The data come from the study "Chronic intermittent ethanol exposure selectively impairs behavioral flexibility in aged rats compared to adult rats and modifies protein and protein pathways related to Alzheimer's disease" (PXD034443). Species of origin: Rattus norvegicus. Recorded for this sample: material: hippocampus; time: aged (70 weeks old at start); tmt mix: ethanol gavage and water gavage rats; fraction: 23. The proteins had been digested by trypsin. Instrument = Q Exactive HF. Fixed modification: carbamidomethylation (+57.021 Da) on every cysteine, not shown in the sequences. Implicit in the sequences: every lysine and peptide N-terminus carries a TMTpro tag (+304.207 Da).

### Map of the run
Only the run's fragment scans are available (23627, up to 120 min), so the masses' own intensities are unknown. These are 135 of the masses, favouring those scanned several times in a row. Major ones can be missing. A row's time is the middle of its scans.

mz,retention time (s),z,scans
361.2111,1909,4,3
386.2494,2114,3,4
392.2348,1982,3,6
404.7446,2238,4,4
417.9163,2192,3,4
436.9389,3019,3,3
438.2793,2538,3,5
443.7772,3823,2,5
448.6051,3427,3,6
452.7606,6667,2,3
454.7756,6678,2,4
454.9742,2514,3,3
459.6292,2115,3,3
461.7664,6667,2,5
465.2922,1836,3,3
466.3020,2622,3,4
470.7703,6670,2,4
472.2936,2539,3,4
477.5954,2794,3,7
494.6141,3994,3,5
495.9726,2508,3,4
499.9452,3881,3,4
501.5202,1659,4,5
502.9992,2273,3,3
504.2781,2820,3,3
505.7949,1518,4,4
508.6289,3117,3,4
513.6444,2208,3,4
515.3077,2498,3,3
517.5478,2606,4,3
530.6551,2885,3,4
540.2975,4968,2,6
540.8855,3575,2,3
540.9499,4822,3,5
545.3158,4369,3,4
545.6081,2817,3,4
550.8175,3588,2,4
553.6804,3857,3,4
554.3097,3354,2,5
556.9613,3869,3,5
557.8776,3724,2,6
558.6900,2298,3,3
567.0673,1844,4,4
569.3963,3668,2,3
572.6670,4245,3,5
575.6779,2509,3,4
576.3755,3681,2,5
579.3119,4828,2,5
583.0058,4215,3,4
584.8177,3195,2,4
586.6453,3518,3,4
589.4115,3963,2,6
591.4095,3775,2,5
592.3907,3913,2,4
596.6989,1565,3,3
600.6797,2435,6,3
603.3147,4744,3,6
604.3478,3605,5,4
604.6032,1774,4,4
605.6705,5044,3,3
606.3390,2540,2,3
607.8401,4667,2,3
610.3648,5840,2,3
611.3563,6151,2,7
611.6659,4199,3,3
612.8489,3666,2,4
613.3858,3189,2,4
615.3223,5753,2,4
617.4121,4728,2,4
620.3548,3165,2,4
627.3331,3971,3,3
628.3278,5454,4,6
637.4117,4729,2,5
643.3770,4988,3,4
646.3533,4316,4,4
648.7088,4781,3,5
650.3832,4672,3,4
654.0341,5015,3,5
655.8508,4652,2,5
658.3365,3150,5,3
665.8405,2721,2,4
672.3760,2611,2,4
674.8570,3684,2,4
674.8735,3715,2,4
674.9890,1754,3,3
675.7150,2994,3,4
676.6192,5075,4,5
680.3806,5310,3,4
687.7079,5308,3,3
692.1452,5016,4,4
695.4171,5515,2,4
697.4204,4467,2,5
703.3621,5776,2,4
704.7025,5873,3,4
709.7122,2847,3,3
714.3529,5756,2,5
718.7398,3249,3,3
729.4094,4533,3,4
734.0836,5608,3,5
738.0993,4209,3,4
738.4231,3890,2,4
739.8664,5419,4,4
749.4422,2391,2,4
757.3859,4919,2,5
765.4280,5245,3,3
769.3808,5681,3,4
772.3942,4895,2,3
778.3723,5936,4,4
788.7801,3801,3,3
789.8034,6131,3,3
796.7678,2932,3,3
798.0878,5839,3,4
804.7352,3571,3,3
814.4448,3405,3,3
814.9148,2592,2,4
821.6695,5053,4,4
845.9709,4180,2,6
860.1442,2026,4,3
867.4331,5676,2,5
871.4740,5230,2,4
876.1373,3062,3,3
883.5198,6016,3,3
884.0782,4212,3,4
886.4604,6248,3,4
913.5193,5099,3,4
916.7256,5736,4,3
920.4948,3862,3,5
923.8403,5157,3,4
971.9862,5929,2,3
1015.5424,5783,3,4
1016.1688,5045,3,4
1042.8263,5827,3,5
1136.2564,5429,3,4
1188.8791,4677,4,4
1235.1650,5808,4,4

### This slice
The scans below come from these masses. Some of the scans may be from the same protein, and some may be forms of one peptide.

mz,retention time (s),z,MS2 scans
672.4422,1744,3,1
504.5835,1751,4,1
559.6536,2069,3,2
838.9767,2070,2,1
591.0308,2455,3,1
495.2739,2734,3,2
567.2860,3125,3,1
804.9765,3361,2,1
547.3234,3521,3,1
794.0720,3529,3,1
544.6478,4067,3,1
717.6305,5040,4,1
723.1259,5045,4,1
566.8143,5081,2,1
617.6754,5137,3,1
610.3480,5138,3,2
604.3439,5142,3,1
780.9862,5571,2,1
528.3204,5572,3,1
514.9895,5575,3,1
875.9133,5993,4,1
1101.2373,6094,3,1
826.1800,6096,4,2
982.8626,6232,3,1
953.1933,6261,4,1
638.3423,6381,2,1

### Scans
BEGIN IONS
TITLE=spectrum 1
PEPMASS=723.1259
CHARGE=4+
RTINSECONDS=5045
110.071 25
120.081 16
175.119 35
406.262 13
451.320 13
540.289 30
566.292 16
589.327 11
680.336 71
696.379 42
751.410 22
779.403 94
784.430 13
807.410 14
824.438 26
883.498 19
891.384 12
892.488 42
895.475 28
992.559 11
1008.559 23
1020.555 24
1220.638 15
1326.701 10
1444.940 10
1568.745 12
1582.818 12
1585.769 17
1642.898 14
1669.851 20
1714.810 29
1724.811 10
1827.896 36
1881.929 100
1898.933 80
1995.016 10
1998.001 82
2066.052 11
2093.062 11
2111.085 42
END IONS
Shortlist: {"TCNVLVALEQQSPDIAQGVHLDR with a sodium ion in place of a proton (+21.982 Da) (unlocalised)": 0.90}
Peak identities: 175.119 y1; 540.289 y4; 696.379 y6; 824.438 y7; 895.475 y8; 1008.559 y9; 1220.638 y11; 1714.810 y15; 1827.896 y16; 1898.933 y17; 1998.001 y18; 2111.085 y19; 406.262 b1; 566.292 b2; 680.336 b3; 779.403 b4; 892.488 b5; 1326.701 b9; 1582.818 b11; 1669.851 b12; 1881.929 b14; 1995.016 b15; 2066.052 b16; 807.410 y7-NH3; 2093.062 y19-H2O; 751.410 a4; 110.071 Imm-H

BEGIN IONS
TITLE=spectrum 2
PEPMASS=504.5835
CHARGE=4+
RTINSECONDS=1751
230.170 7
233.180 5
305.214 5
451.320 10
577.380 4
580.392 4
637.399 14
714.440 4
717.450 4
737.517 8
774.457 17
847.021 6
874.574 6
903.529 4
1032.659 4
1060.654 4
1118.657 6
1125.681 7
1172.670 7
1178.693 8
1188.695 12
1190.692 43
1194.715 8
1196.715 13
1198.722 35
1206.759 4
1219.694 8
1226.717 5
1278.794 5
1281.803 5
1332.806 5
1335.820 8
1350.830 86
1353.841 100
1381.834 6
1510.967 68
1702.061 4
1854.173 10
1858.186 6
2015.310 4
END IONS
Shortlist: {"KNSPKPK": 0.85, "another sequence or form": 0.15}
Peak identities: 451.320 y1; 1278.794 y6; 737.517 b1; 2015.310 parent; 305.214 whole tag

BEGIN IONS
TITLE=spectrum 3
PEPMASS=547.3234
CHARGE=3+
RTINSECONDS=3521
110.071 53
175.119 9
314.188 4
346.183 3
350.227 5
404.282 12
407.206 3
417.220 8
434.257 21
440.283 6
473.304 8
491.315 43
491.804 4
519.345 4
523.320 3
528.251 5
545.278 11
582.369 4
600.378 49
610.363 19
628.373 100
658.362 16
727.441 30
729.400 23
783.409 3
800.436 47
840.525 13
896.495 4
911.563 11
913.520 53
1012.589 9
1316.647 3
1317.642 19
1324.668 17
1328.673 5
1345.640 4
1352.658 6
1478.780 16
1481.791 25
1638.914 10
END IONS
Shortlist: {"VSHVLAALQAGNR": 0.99}
Peak identities: 175.119 y1; 346.183 y3; 417.220 y4; 545.278 y5; 658.362 y6; 729.400 y7; 800.436 y8; 913.520 y9; 1012.589 y10; 404.282 b1; 491.315 b2; 628.373 b3; 727.441 b4; 840.525 b5; 911.563 b6; 491.804 b7^2; 528.251 y5-NH3; 783.409 y8-NH3; 896.495 y9-NH3; 473.304 b2-H2O; 610.363 b3-H2O; 600.378 a3; 110.071 Imm-H

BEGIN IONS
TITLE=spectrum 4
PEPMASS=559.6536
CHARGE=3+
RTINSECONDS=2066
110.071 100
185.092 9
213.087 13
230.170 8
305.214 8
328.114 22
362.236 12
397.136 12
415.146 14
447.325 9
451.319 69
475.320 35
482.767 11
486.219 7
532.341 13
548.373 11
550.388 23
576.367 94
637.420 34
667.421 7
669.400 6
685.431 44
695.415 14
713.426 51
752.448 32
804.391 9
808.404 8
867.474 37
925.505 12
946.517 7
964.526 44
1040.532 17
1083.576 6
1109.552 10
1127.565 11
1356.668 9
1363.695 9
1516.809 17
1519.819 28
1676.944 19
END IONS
Shortlist: {"GLTHPDDSVK": 0.99}
Peak identities: 451.319 y1; 550.388 y2; 637.420 y3; 752.448 y4; 867.474 y5; 964.526 y6; 482.767 y6^2; 362.236 b1; 475.320 b2; 576.367 b3; 713.426 b4; 925.505 b6; 1040.532 b7; 1127.565 b8; 946.517 y6-H2O; 1083.576 y7-H2O; 695.415 b4-H2O; 1109.552 b8-H2O; 447.325 a2; 548.373 a3; 685.431 a4; 1676.944 parent; 185.092 int. PD-CO; 213.087 int. PD; 328.114 int. PDD; 415.146 int. PDDS; 110.071 Imm-H; 305.214 whole tag

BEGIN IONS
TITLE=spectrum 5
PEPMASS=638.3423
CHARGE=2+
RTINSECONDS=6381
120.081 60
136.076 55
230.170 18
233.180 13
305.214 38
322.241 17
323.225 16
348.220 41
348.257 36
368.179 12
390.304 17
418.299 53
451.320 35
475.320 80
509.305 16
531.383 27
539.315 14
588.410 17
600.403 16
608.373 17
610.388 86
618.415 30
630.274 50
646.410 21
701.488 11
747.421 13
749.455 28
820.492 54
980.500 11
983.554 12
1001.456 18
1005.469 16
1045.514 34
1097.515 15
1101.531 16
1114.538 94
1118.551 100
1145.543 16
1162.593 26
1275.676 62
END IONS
Shortlist: {"LLDFDDVL plus a sodium ion in place of a proton (+21.982 Da), site not determined": 0.90}
Peak identities: 368.179 y3; 630.274 y5; 418.299 b1; 531.383 b2; 646.410 b3; 1045.514 b6; 390.304 a1; 618.415 a3; 1275.676 parent; 120.081 Imm-F; 305.214 whole tag

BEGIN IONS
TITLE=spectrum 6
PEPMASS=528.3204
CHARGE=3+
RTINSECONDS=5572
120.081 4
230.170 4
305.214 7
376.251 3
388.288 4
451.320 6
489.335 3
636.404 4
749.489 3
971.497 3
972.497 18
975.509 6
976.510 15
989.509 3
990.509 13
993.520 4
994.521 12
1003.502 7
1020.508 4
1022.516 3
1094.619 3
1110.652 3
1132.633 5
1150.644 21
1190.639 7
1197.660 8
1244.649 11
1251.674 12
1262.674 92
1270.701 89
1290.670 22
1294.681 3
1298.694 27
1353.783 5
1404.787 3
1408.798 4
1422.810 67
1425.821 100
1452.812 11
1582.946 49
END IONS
Shortlist: {"AIFLFVDK plus a sodium ion in place of a proton (+21.982 Da), site not determined": 0.40, "another sequence or form": 0.60}
Peak identities: 451.320 y1; 1094.619 y6; 376.251 b1; 489.335 b2; 636.404 b3; 749.489 b4; 1132.633 b7; 1582.946 parent; 120.081 Imm-F; 305.214 whole tag

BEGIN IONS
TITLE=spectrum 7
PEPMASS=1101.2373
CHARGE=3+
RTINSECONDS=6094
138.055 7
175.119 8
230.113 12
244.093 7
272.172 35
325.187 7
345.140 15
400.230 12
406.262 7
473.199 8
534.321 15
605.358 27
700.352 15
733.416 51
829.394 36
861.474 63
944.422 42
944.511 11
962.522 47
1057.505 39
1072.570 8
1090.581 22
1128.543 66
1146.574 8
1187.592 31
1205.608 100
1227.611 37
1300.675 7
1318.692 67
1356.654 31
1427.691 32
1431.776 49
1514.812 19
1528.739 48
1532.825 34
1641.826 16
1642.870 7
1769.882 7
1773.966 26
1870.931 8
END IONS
Shortlist: {"TQAQQTQDLLTQLTAEVAIDENWQPR": 0.99}
Peak identities: 175.119 y1; 272.172 y2; 400.230 y3; 700.352 y5; 829.394 y6; 944.422 y7; 1057.505 y8; 1128.543 y9; 1227.611 y10; 1356.654 y11; 1427.691 y12; 1528.739 y13; 1641.826 y14; 1769.882 y15; 1870.931 y16; 406.262 b1; 534.321 b2; 605.358 b3; 733.416 b4; 861.474 b5; 962.522 b6; 1090.581 b7; 1205.608 b8; 1318.692 b9; 1431.776 b10; 1532.825 b11; 1773.966 b13; 944.511 b6-H2O; 1072.570 b7-H2O; 1187.592 b8-H2O; 1300.675 b9-H2O; 1514.812 b11-H2O; 1642.870 b12-H2O; 230.113 int. QT; 244.093 int. QD; 345.140 int. TQD; 473.199 int. QTQD

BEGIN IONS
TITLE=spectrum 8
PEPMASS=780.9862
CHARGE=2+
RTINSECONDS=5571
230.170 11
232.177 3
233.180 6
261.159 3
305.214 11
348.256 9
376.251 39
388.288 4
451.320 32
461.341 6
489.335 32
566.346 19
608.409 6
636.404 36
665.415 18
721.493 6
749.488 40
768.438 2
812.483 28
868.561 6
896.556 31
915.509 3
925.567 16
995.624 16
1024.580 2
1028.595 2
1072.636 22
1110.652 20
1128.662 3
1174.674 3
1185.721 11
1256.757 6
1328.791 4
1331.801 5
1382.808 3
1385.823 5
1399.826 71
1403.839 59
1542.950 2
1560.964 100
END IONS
Shortlist: {"AIFLFVDK": 0.99}
Peak identities: 451.320 y1; 566.346 y2; 665.415 y3; 812.483 y4; 925.567 y5; 1072.636 y6; 1185.721 y7; 376.251 b1; 489.335 b2; 636.404 b3; 749.488 b4; 896.556 b5; 995.624 b6; 1110.652 b7; 348.256 a1; 461.341 a2; 608.409 a3; 721.493 a4; 868.561 a5; 1560.964 parent; 261.159 int. IF; 305.214 whole tag

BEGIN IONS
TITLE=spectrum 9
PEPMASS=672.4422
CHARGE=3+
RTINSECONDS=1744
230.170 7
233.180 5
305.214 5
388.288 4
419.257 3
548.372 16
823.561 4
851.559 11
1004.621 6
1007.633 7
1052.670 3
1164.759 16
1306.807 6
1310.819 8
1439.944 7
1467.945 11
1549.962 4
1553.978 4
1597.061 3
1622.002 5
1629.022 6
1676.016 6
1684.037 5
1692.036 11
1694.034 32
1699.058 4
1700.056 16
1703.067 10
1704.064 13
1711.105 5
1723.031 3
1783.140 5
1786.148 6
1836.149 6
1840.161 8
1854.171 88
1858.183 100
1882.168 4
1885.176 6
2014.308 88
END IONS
Shortlist: {"KNSPKPK": 0.80, "another sequence or form": 0.20}
Peak identities: 548.372 y2; 1164.759 y5; 851.559 b2; 1467.945 b5; 823.561 a2; 1439.944 a5; 305.214 whole tag

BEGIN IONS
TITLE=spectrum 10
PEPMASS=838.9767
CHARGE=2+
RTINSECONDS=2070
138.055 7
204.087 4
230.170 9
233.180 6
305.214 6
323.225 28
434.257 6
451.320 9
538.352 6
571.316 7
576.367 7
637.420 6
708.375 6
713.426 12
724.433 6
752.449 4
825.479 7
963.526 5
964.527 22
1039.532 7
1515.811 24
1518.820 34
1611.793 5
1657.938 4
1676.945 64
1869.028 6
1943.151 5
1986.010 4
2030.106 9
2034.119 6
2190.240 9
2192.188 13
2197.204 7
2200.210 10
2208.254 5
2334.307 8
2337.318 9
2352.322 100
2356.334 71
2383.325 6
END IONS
Same neutral mass as scan 4, in a different charge state and at about the same time. Recurring here: scan 4's b3, b4, y1, y3, y4 and y6.
Shortlist: {"GLTHPDDSVK": 0.90}
Peak identities: 451.320 y1; 637.420 y3; 752.449 y4; 964.527 y6; 576.367 b3; 713.426 b4; 1676.945 parent; 305.214 whole tag

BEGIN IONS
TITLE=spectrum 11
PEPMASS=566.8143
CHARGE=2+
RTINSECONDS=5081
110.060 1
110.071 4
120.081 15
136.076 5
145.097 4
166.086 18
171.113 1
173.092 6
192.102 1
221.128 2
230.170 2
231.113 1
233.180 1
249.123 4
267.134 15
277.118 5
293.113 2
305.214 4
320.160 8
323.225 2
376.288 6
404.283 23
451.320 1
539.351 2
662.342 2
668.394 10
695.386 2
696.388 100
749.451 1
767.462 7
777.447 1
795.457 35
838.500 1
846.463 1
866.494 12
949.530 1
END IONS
Shortlist: {"VYEVATF": 0.98}
Peak identities: 166.086 y1; 267.134 y2; 404.283 b1; 696.388 b3; 795.457 b4; 866.494 b5; 249.123 y2-H2O; 320.160 y3-H2O; 777.447 b4-H2O; 949.530 b6-H2O; 376.288 a1; 539.351 a2; 668.394 a3; 767.462 a4; 838.500 a5; 145.097 int. AT-CO; 171.113 int. VA; 173.092 int. AT; 293.113 int. YE; 120.081 Imm-F; 136.076 Imm-Y; 305.214 whole tag

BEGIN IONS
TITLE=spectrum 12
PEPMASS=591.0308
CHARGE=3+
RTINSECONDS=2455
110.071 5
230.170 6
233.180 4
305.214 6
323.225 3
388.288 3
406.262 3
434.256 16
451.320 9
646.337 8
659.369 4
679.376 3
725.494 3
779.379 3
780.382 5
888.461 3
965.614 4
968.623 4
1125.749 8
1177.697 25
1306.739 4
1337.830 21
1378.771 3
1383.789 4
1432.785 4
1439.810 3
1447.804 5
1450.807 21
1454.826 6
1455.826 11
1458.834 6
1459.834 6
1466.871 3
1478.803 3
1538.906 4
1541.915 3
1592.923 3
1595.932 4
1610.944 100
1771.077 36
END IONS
Shortlist: {"EPDLEKK": 0.98}
Peak identities: 451.320 y1; 1125.749 y4; 1337.830 y6; 434.256 b1; 646.337 b3; 888.461 b5; 406.262 a1; 1771.077 parent; 305.214 whole tag

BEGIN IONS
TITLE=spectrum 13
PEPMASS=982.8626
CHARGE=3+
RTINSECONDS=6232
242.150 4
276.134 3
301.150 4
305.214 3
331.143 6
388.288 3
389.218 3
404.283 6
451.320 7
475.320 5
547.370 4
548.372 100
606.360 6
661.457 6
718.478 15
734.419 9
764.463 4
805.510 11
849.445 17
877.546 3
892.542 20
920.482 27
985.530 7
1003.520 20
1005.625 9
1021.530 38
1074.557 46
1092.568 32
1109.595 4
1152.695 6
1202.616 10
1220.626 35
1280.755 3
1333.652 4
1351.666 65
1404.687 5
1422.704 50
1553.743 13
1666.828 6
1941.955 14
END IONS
Shortlist: {"VAMQDATAQMAMLQFISSGLPK": 0.99}
Peak identities: 451.320 y1; 548.372 y2; 661.457 y3; 718.478 y4; 805.510 y5; 892.542 y6; 1005.625 y7; 1152.695 y8; 1280.755 y9; 404.283 b1; 475.320 b2; 606.360 b3; 734.419 b4; 849.445 b5; 920.482 b6; 1021.530 b7; 1092.568 b8; 1220.626 b9; 1351.666 b10; 1422.704 b11; 1553.743 b12; 1666.828 b13; 1941.955 b15; 1003.520 b7-H2O; 1074.557 b8-H2O; 1202.616 b9-H2O; 1333.652 b10-H2O; 1404.687 b11-H2O; 242.150 int. LQ; 276.134 int. QF; 301.150 int. TAQ; 331.143 int. AMQ; 389.218 int. LQF; 305.214 whole tag

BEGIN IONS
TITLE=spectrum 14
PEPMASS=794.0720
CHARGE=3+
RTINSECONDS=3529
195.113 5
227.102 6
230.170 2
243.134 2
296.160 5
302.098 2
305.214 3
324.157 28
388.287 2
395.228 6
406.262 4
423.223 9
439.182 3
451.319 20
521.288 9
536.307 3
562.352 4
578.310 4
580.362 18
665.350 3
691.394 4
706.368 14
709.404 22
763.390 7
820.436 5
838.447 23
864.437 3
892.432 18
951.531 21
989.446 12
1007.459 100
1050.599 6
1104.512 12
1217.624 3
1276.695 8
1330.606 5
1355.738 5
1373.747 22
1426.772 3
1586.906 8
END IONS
Shortlist: {"TDGQGEDPPEVLEEEK": 0.99}
Peak identities: 451.319 y1; 580.362 y2; 709.404 y3; 838.447 y4; 951.531 y5; 1050.599 y6; 1276.695 y8; 1373.747 y9; 406.262 b1; 521.288 b2; 578.310 b3; 706.368 b4; 763.390 b5; 892.432 b6; 1007.459 b7; 1104.512 b8; 1330.606 b10; 562.352 y2-H2O; 691.394 y3-H2O; 820.436 y4-H2O; 1355.738 y9-H2O; 989.446 b7-H2O; 864.437 a6; 195.113 int. PP; 227.102 int. PE; 243.134 int. LE; 302.098 int. GED; 324.157 int. PPE; 423.223 int. PPEV; 439.182 int. EDPP; 536.307 int. PPEVL; 665.350 int. PPEVLE; 305.214 whole tag

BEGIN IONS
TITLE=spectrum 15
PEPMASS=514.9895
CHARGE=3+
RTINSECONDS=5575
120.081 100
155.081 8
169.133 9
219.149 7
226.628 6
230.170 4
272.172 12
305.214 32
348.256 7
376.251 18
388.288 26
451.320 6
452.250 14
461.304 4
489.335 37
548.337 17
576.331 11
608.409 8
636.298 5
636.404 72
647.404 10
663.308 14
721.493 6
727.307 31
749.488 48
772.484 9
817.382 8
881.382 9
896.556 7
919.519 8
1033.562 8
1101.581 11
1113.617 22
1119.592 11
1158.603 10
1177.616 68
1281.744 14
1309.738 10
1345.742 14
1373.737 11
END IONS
Against scan 8, the neutral mass is about 18.01 Da lighter. Recurring here: scan 8's b1, b2, b3, b4, b5 and y1. Shifted by that mass: scan 8's y2 to 548.337, y3 to 647.404.
Shortlist: {"AIFLFVD(-h2o)K": 0.90}
Peak identities: 451.320 y1; 548.337 y2; 647.404 y3; 376.251 b1; 489.335 b2; 636.404 b3; 749.488 b4; 896.556 b5; 348.256 a1; 608.409 a3; 721.493 a4; 120.081 Imm-F; 305.214 whole tag

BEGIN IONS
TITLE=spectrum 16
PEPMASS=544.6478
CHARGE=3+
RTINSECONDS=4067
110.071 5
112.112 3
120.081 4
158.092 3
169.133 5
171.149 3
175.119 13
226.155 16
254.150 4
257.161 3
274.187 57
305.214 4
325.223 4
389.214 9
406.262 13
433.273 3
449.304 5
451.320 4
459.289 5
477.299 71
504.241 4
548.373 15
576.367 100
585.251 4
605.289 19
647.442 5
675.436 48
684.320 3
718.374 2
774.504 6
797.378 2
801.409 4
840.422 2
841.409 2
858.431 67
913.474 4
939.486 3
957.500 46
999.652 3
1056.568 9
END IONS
Shortlist: {"TAVVVGT(-h2o)ITDDVR": 0.90}
Peak identities: 175.119 y1; 274.187 y2; 389.214 y3; 504.241 y4; 605.289 y5; 718.374 y6; 801.409 y7; 858.431 y8; 957.500 y9; 1056.568 y10; 406.262 b1; 477.299 b2; 576.367 b3; 675.436 b4; 774.504 b5; 158.092 y1-NH3; 257.161 y2-NH3; 840.422 y8-H2O; 841.409 y8-NH3; 939.486 y9-H2O; 459.289 b2-H2O; 449.304 a2; 548.373 a3; 647.442 a4; 254.150 int. GT(-h2o)I; 305.214 whole tag

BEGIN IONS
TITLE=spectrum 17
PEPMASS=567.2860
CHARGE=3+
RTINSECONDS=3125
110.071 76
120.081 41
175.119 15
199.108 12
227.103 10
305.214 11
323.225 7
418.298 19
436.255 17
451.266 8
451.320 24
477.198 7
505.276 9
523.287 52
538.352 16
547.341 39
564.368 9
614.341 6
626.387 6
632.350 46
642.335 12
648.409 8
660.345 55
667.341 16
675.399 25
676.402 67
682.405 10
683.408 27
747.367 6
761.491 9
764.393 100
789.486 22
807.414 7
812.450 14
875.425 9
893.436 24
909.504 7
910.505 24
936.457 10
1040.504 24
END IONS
Shortlist: {"MSHFEPSEYIR": 0.99}
Peak identities: 175.119 y1; 451.266 y3; 667.341 y5; 764.393 y6; 893.436 y7; 1040.504 y8; 436.255 b1; 523.287 b2; 660.345 b3; 807.414 b4; 936.457 b5; 747.367 y6-NH3; 875.425 y7-H2O; 505.276 b2-H2O; 642.335 b3-H2O; 632.350 a3; 199.108 int. EP-CO; 227.103 int. EP; 477.198 int. PSEY; 110.071 Imm-H; 120.081 Imm-F; 305.214 whole tag

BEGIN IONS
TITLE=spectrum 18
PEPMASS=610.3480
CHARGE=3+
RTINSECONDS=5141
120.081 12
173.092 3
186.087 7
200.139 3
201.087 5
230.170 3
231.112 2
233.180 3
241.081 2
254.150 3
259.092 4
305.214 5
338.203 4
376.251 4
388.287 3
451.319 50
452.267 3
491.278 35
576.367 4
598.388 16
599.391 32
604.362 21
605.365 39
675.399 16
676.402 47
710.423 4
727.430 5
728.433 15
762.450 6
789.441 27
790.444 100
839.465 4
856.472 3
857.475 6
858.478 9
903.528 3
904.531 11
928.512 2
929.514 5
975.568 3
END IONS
Shortlist: {"ADIANLAEEFK": 0.99}
Peak identities: 451.319 y1; 598.388 y2; 727.430 y3; 856.472 y4; 376.251 b1; 491.278 b2; 604.362 b3; 675.399 b4; 789.441 b5; 576.367 a3; 120.081 Imm-F; 305.214 whole tag

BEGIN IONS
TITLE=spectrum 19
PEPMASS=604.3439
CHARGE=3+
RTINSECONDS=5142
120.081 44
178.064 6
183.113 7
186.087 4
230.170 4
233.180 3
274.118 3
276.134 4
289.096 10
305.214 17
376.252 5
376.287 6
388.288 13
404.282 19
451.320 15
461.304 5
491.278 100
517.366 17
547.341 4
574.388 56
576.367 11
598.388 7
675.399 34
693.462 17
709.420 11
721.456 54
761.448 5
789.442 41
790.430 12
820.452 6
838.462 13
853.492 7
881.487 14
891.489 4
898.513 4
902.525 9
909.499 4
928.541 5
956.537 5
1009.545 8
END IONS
Compared with scan 18, the neutral mass is about 18.01 Da lighter. Shared peaks include scan 18's b1, b2, b4, b5, y1 and y2. Moved by the same mass: scan 18's y3 to 709.420, y4 to 838.462.
Shortlist: {"ADIANLAEE(-h2o)FK": 0.65, "ADIANLAE(-h2o)EFK": 0.25}
The doubt is over which residue is modified.
Peak identities, assuming the first: 451.320 y1; 598.388 y2; 709.420 y3; 838.462 y4; 909.499 y5; 376.252 b1; 491.278 b2; 675.399 b4; 789.442 b5; 902.525 b6; 820.452 y4-H2O; 891.489 y5-H2O; 956.537 b7-NH3; 576.367 a3; 761.448 a5; 186.087 int. AN; 120.081 Imm-F; 305.214 whole tag

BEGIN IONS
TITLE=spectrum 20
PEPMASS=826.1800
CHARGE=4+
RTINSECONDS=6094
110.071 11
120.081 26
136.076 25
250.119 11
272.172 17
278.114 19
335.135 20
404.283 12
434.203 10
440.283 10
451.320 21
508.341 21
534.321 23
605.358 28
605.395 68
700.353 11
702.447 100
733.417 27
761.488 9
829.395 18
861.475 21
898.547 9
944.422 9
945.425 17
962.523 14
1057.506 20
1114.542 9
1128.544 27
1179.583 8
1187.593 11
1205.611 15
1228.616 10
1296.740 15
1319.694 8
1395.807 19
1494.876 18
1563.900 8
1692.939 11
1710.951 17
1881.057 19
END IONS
Same neutral mass as scan 7, in a different charge state and at about the same time. The peaks in common include that scan's b6, b8, y2, y5, y6, y7, y8 and y9.
Shortlist: {"TQAQQTQDLLTQLTAEVAIDENWQPR": 0.90}
Peak identities: 272.172 y2; 700.353 y5; 829.395 y6; 944.422 y7; 1057.506 y8; 1128.544 y9; 534.321 b2; 605.358 b3; 733.417 b4; 861.475 b5; 962.523 b6; 1205.611 b8; 1187.593 b8-H2O

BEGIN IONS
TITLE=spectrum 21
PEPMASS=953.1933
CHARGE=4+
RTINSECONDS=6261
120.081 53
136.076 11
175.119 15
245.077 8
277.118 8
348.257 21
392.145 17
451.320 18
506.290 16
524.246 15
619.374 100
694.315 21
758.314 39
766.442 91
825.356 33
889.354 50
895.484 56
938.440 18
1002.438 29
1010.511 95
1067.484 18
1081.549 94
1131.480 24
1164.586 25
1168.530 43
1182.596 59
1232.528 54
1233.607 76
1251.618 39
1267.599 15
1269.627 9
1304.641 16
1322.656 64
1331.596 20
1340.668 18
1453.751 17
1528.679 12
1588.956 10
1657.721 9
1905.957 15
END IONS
Shortlist: {"SNLFEDATSALVTGQSYENM(ox)VTEIMSM(ox)GYER": 0.98}
Peak identities: 175.119 y1; 524.246 y4; 758.314 y6; 889.354 y7; 1002.438 y8; 1131.480 y9; 1232.528 y10; 1331.596 y11; 506.290 b2; 619.374 b3; 766.442 b4; 895.484 b5; 1010.511 b6; 1081.549 b7; 1182.596 b8; 1269.627 b9; 1340.668 b10; 1453.751 b11; 694.315 y6-CH4SO; 825.356 y7-CH4SO; 938.440 y8-CH4SO; 1067.484 y9-CH4SO; 1168.530 y10-CH4SO; 1267.599 y11-CH4SO; 1528.679 y13-CH4SO; 1657.721 y14-CH4SO; 1164.586 b8-H2O; 1251.618 b9-H2O; 1322.656 b10-H2O; 245.077 int. ED; 277.118 int. FE; 392.145 int. FED; 120.081 Imm-F; 136.076 Imm-Y

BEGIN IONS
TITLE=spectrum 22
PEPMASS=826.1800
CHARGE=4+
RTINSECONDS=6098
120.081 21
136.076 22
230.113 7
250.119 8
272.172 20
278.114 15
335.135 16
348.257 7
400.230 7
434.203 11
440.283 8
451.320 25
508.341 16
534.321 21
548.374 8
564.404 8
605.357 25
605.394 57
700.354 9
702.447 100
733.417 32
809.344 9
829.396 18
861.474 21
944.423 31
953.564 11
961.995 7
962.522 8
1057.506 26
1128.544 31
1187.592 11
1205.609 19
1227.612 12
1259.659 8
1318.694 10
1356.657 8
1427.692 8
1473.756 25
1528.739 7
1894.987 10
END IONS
The same precursor as scan 20 and at about the same time. The peaks in common include scan 20's b6, b8, y2, y5, y6, y7, y8 and y9.
Shortlist: {"TQAQQTQDLLTQLTAEVAIDENWQPR": 0.99}
Peak identities: 272.172 y2; 400.230 y3; 700.354 y5; 829.396 y6; 944.423 y7; 1057.506 y8; 1128.544 y9; 1227.612 y10; 1356.657 y11; 1427.692 y12; 1528.739 y13; 534.321 b2; 605.357 b3; 733.417 b4; 861.474 b5; 962.522 b6; 1205.609 b8; 1318.694 b9; 1187.592 b8-H2O; 230.113 int. QT

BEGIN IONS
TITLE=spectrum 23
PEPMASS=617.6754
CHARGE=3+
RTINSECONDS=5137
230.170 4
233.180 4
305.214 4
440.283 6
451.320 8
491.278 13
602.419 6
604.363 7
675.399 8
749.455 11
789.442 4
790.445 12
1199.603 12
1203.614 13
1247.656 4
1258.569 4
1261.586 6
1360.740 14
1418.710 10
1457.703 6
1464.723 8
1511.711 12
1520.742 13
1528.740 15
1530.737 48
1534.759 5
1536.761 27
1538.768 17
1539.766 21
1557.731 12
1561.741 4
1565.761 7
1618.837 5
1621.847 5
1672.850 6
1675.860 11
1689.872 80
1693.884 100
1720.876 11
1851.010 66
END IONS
Shortlist: {"ADIANLAEEFK with a sodium ion in place of a proton (+21.982 Da) (unlocalised)": 0.40, "another sequence or form": 0.60}
Peak identities: 451.320 y1; 1247.656 y8; 1360.740 y9; 491.278 b2; 604.363 b3; 675.399 b4; 789.442 b5; 1851.010 parent; 305.214 whole tag

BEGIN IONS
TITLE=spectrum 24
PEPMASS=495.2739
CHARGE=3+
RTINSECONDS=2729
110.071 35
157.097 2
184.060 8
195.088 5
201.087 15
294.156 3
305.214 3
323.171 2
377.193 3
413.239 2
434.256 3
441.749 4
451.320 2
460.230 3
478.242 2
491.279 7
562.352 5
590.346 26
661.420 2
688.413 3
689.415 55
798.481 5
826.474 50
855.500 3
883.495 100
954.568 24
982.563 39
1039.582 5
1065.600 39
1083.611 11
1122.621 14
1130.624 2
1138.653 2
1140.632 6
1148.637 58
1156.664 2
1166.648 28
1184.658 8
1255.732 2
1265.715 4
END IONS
Shortlist: not identified

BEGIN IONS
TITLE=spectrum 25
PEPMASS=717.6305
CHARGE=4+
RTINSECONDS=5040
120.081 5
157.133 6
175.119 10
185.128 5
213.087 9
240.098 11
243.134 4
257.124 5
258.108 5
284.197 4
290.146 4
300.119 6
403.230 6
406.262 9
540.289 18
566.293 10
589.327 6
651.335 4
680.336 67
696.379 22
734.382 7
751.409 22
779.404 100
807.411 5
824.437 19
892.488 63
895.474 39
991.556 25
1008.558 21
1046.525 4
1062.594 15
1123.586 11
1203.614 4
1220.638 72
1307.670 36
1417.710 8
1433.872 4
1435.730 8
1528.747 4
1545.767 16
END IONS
Compared with scan 1, the neutral mass is about 21.98 Da lighter. The peaks in common include that scan's b5, y1, y4, y6, y7, y8, y9 and y11.
Shortlist: {"TCNVLVALEQQSPDIAQGVHLDR": 0.99}
Peak identities: 175.119 y1; 290.146 y2; 403.230 y3; 540.289 y4; 696.379 y6; 824.437 y7; 895.474 y8; 1008.558 y9; 1123.586 y10; 1220.638 y11; 1307.670 y12; 1435.730 y13; 406.262 b1; 566.293 b2; 680.336 b3; 779.404 b4; 892.488 b5; 991.556 b6; 1062.594 b7; 807.411 y7-NH3; 1203.614 y11-NH3; 1417.710 y13-H2O; 1545.767 y14-H2O; 751.409 a4; 157.133 int. AL-CO; 185.128 int. AL; 213.087 int. PD; 240.098 int. EQ-H2O; 243.134 int. LE; 257.124 int. QQ; 258.108 int. EQ; 284.197 int. LVA; 300.119 int. SPD

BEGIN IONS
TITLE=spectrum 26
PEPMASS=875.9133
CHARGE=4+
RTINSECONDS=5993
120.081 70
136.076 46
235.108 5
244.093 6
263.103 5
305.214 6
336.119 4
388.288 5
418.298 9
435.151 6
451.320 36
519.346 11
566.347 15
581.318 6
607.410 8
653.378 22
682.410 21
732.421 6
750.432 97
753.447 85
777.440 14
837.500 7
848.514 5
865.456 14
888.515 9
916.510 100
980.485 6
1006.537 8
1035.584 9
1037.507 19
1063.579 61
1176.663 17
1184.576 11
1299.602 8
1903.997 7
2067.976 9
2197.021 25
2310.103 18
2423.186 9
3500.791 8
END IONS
Shortlist: {"LTYAYFIGGDAGDAFDGYDFGDDPSDK": 0.99}
Peak identities: 451.320 y1; 566.347 y2; 653.378 y3; 750.432 y4; 865.456 y5; 980.485 y6; 1037.507 y7; 1184.576 y8; 1299.602 y9; 418.298 b1; 519.346 b2; 682.410 b3; 753.447 b4; 916.510 b5; 1063.579 b6; 1176.663 b7; 732.421 y4-H2O; 888.515 a5; 1035.584 a6; 235.108 int. YA; 244.093 int. GDA; 263.103 int. FD; 336.119 int. DGY; 435.151 int. DFGD; 120.081 Imm-F; 136.076 Imm-Y; 305.214 whole tag

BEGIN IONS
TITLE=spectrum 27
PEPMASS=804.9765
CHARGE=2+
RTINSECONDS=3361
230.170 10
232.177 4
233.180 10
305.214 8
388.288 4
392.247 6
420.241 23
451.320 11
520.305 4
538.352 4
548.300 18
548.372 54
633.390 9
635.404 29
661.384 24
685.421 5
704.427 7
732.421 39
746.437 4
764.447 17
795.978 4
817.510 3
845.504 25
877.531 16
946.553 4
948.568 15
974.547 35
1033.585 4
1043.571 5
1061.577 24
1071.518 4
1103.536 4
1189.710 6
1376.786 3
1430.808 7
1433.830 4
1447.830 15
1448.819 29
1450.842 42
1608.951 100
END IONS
Shortlist: {"DQLALESPK": 0.99}
Peak identities: 451.320 y1; 548.372 y2; 635.404 y3; 764.447 y4; 877.531 y5; 948.568 y6; 1189.710 y8; 420.241 b1; 548.300 b2; 661.384 b3; 732.421 b4; 845.504 b5; 974.547 b6; 1061.577 b7; 746.437 y4-H2O; 1043.571 b7-H2O; 392.247 a1; 520.305 a2; 633.390 a3; 704.427 a4; 817.510 a5; 946.553 a6; 1033.585 a7; 795.978 parent-H2O^2; 1608.951 parent; 305.214 whole tag

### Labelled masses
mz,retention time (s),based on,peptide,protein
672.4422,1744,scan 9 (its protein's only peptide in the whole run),KNSPKPK (uncertain),"Scn11a, if the peptide is right (rests on one peptide)"
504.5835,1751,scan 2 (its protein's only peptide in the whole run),KNSPKPK,Scn11a (rests on one peptide)
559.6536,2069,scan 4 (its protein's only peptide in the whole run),GLTHPDDSVK,Psmd5 (rests on one peptide)
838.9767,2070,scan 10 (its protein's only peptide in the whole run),GLTHPDDSVK,Psmd5 (rests on one peptide)
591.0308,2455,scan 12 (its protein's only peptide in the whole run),EPDLEKK,Adcy5 (rests on one peptide)
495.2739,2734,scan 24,unlabelled,-
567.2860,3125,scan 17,MSHFEPSEYIR,Aco2
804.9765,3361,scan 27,DQLALESPK,Rpl18
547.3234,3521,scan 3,VSHVLAALQAGNR,Tln1
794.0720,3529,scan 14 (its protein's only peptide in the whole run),TDGQGEDPPEVLEEEK,Irgq (rests on one peptide)
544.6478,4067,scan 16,TAVVVGT(-h2o)ITDDVR,Rpl18
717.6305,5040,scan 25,TCNVLVALEQQSPDIAQGVHLDR,Mat2a
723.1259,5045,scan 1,TCNVLVALEQQSPDIAQGVHLDR with a sodium ion in place of a proton (+21.982 Da) (unlocalised),Mat2a
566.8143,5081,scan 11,VYEVATF,Ndufv2
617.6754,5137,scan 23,"ADIANLAEEFK and a sodium ion in place of a proton (+21.982 Da), position not fixed by the fragments (only a guess)","Aco2, if the peptide is right"
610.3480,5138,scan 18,ADIANLAEEFK,Aco2
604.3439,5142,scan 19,ADIANLAEE(-h2o)FK (site uncertain),Aco2
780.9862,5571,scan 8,AIFLFVDK,Gabarapl2
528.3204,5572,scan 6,"AIFLFVDK and a sodium ion in place of a proton (+21.982 Da), position not fixed by the fragments (only a guess)","Gabarapl2, if the peptide is right"
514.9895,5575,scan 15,AIFLFVD(-h2o)K,Gabarapl2
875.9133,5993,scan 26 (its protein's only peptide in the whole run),LTYAYFIGGDAGDAFDGYDFGDDPSDK,Fgg (rests on one peptide)
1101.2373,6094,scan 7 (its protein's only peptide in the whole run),TQAQQTQDLLTQLTAEVAIDENWQPR,Zfyve19 (rests on one peptide)
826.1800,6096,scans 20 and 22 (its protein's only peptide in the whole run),TQAQQTQDLLTQLTAEVAIDENWQPR,Zfyve19 (rests on one peptide)
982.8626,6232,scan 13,VAMQDATAQMAMLQFISSGLPK,Aco2
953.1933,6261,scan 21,SNLFEDATSALVTGQSYENM(ox)VTEIMSM(ox)GYER,Rad23b
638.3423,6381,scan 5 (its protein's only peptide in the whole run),"LLDFDDVL and a sodium ion in place of a proton (+21.982 Da), position not fixed by the fragments",Nsmf (rests on one peptide)

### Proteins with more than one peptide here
- Scans 13, 17, 18 and 19: 3 peptides of Aconitate hydratase, mitochondrial (Aco2, Q9ER34). These scans cover residues 34-44, 96-117 and 313-323 of its 780 residues. Scan 23 may belong here too.
- Scans 16 and 27: 2 peptides of Large ribosomal subunit protein eL18 (Rpl18, P12001). These scans cover residues 79-91 and 124-132 of its 188 residues.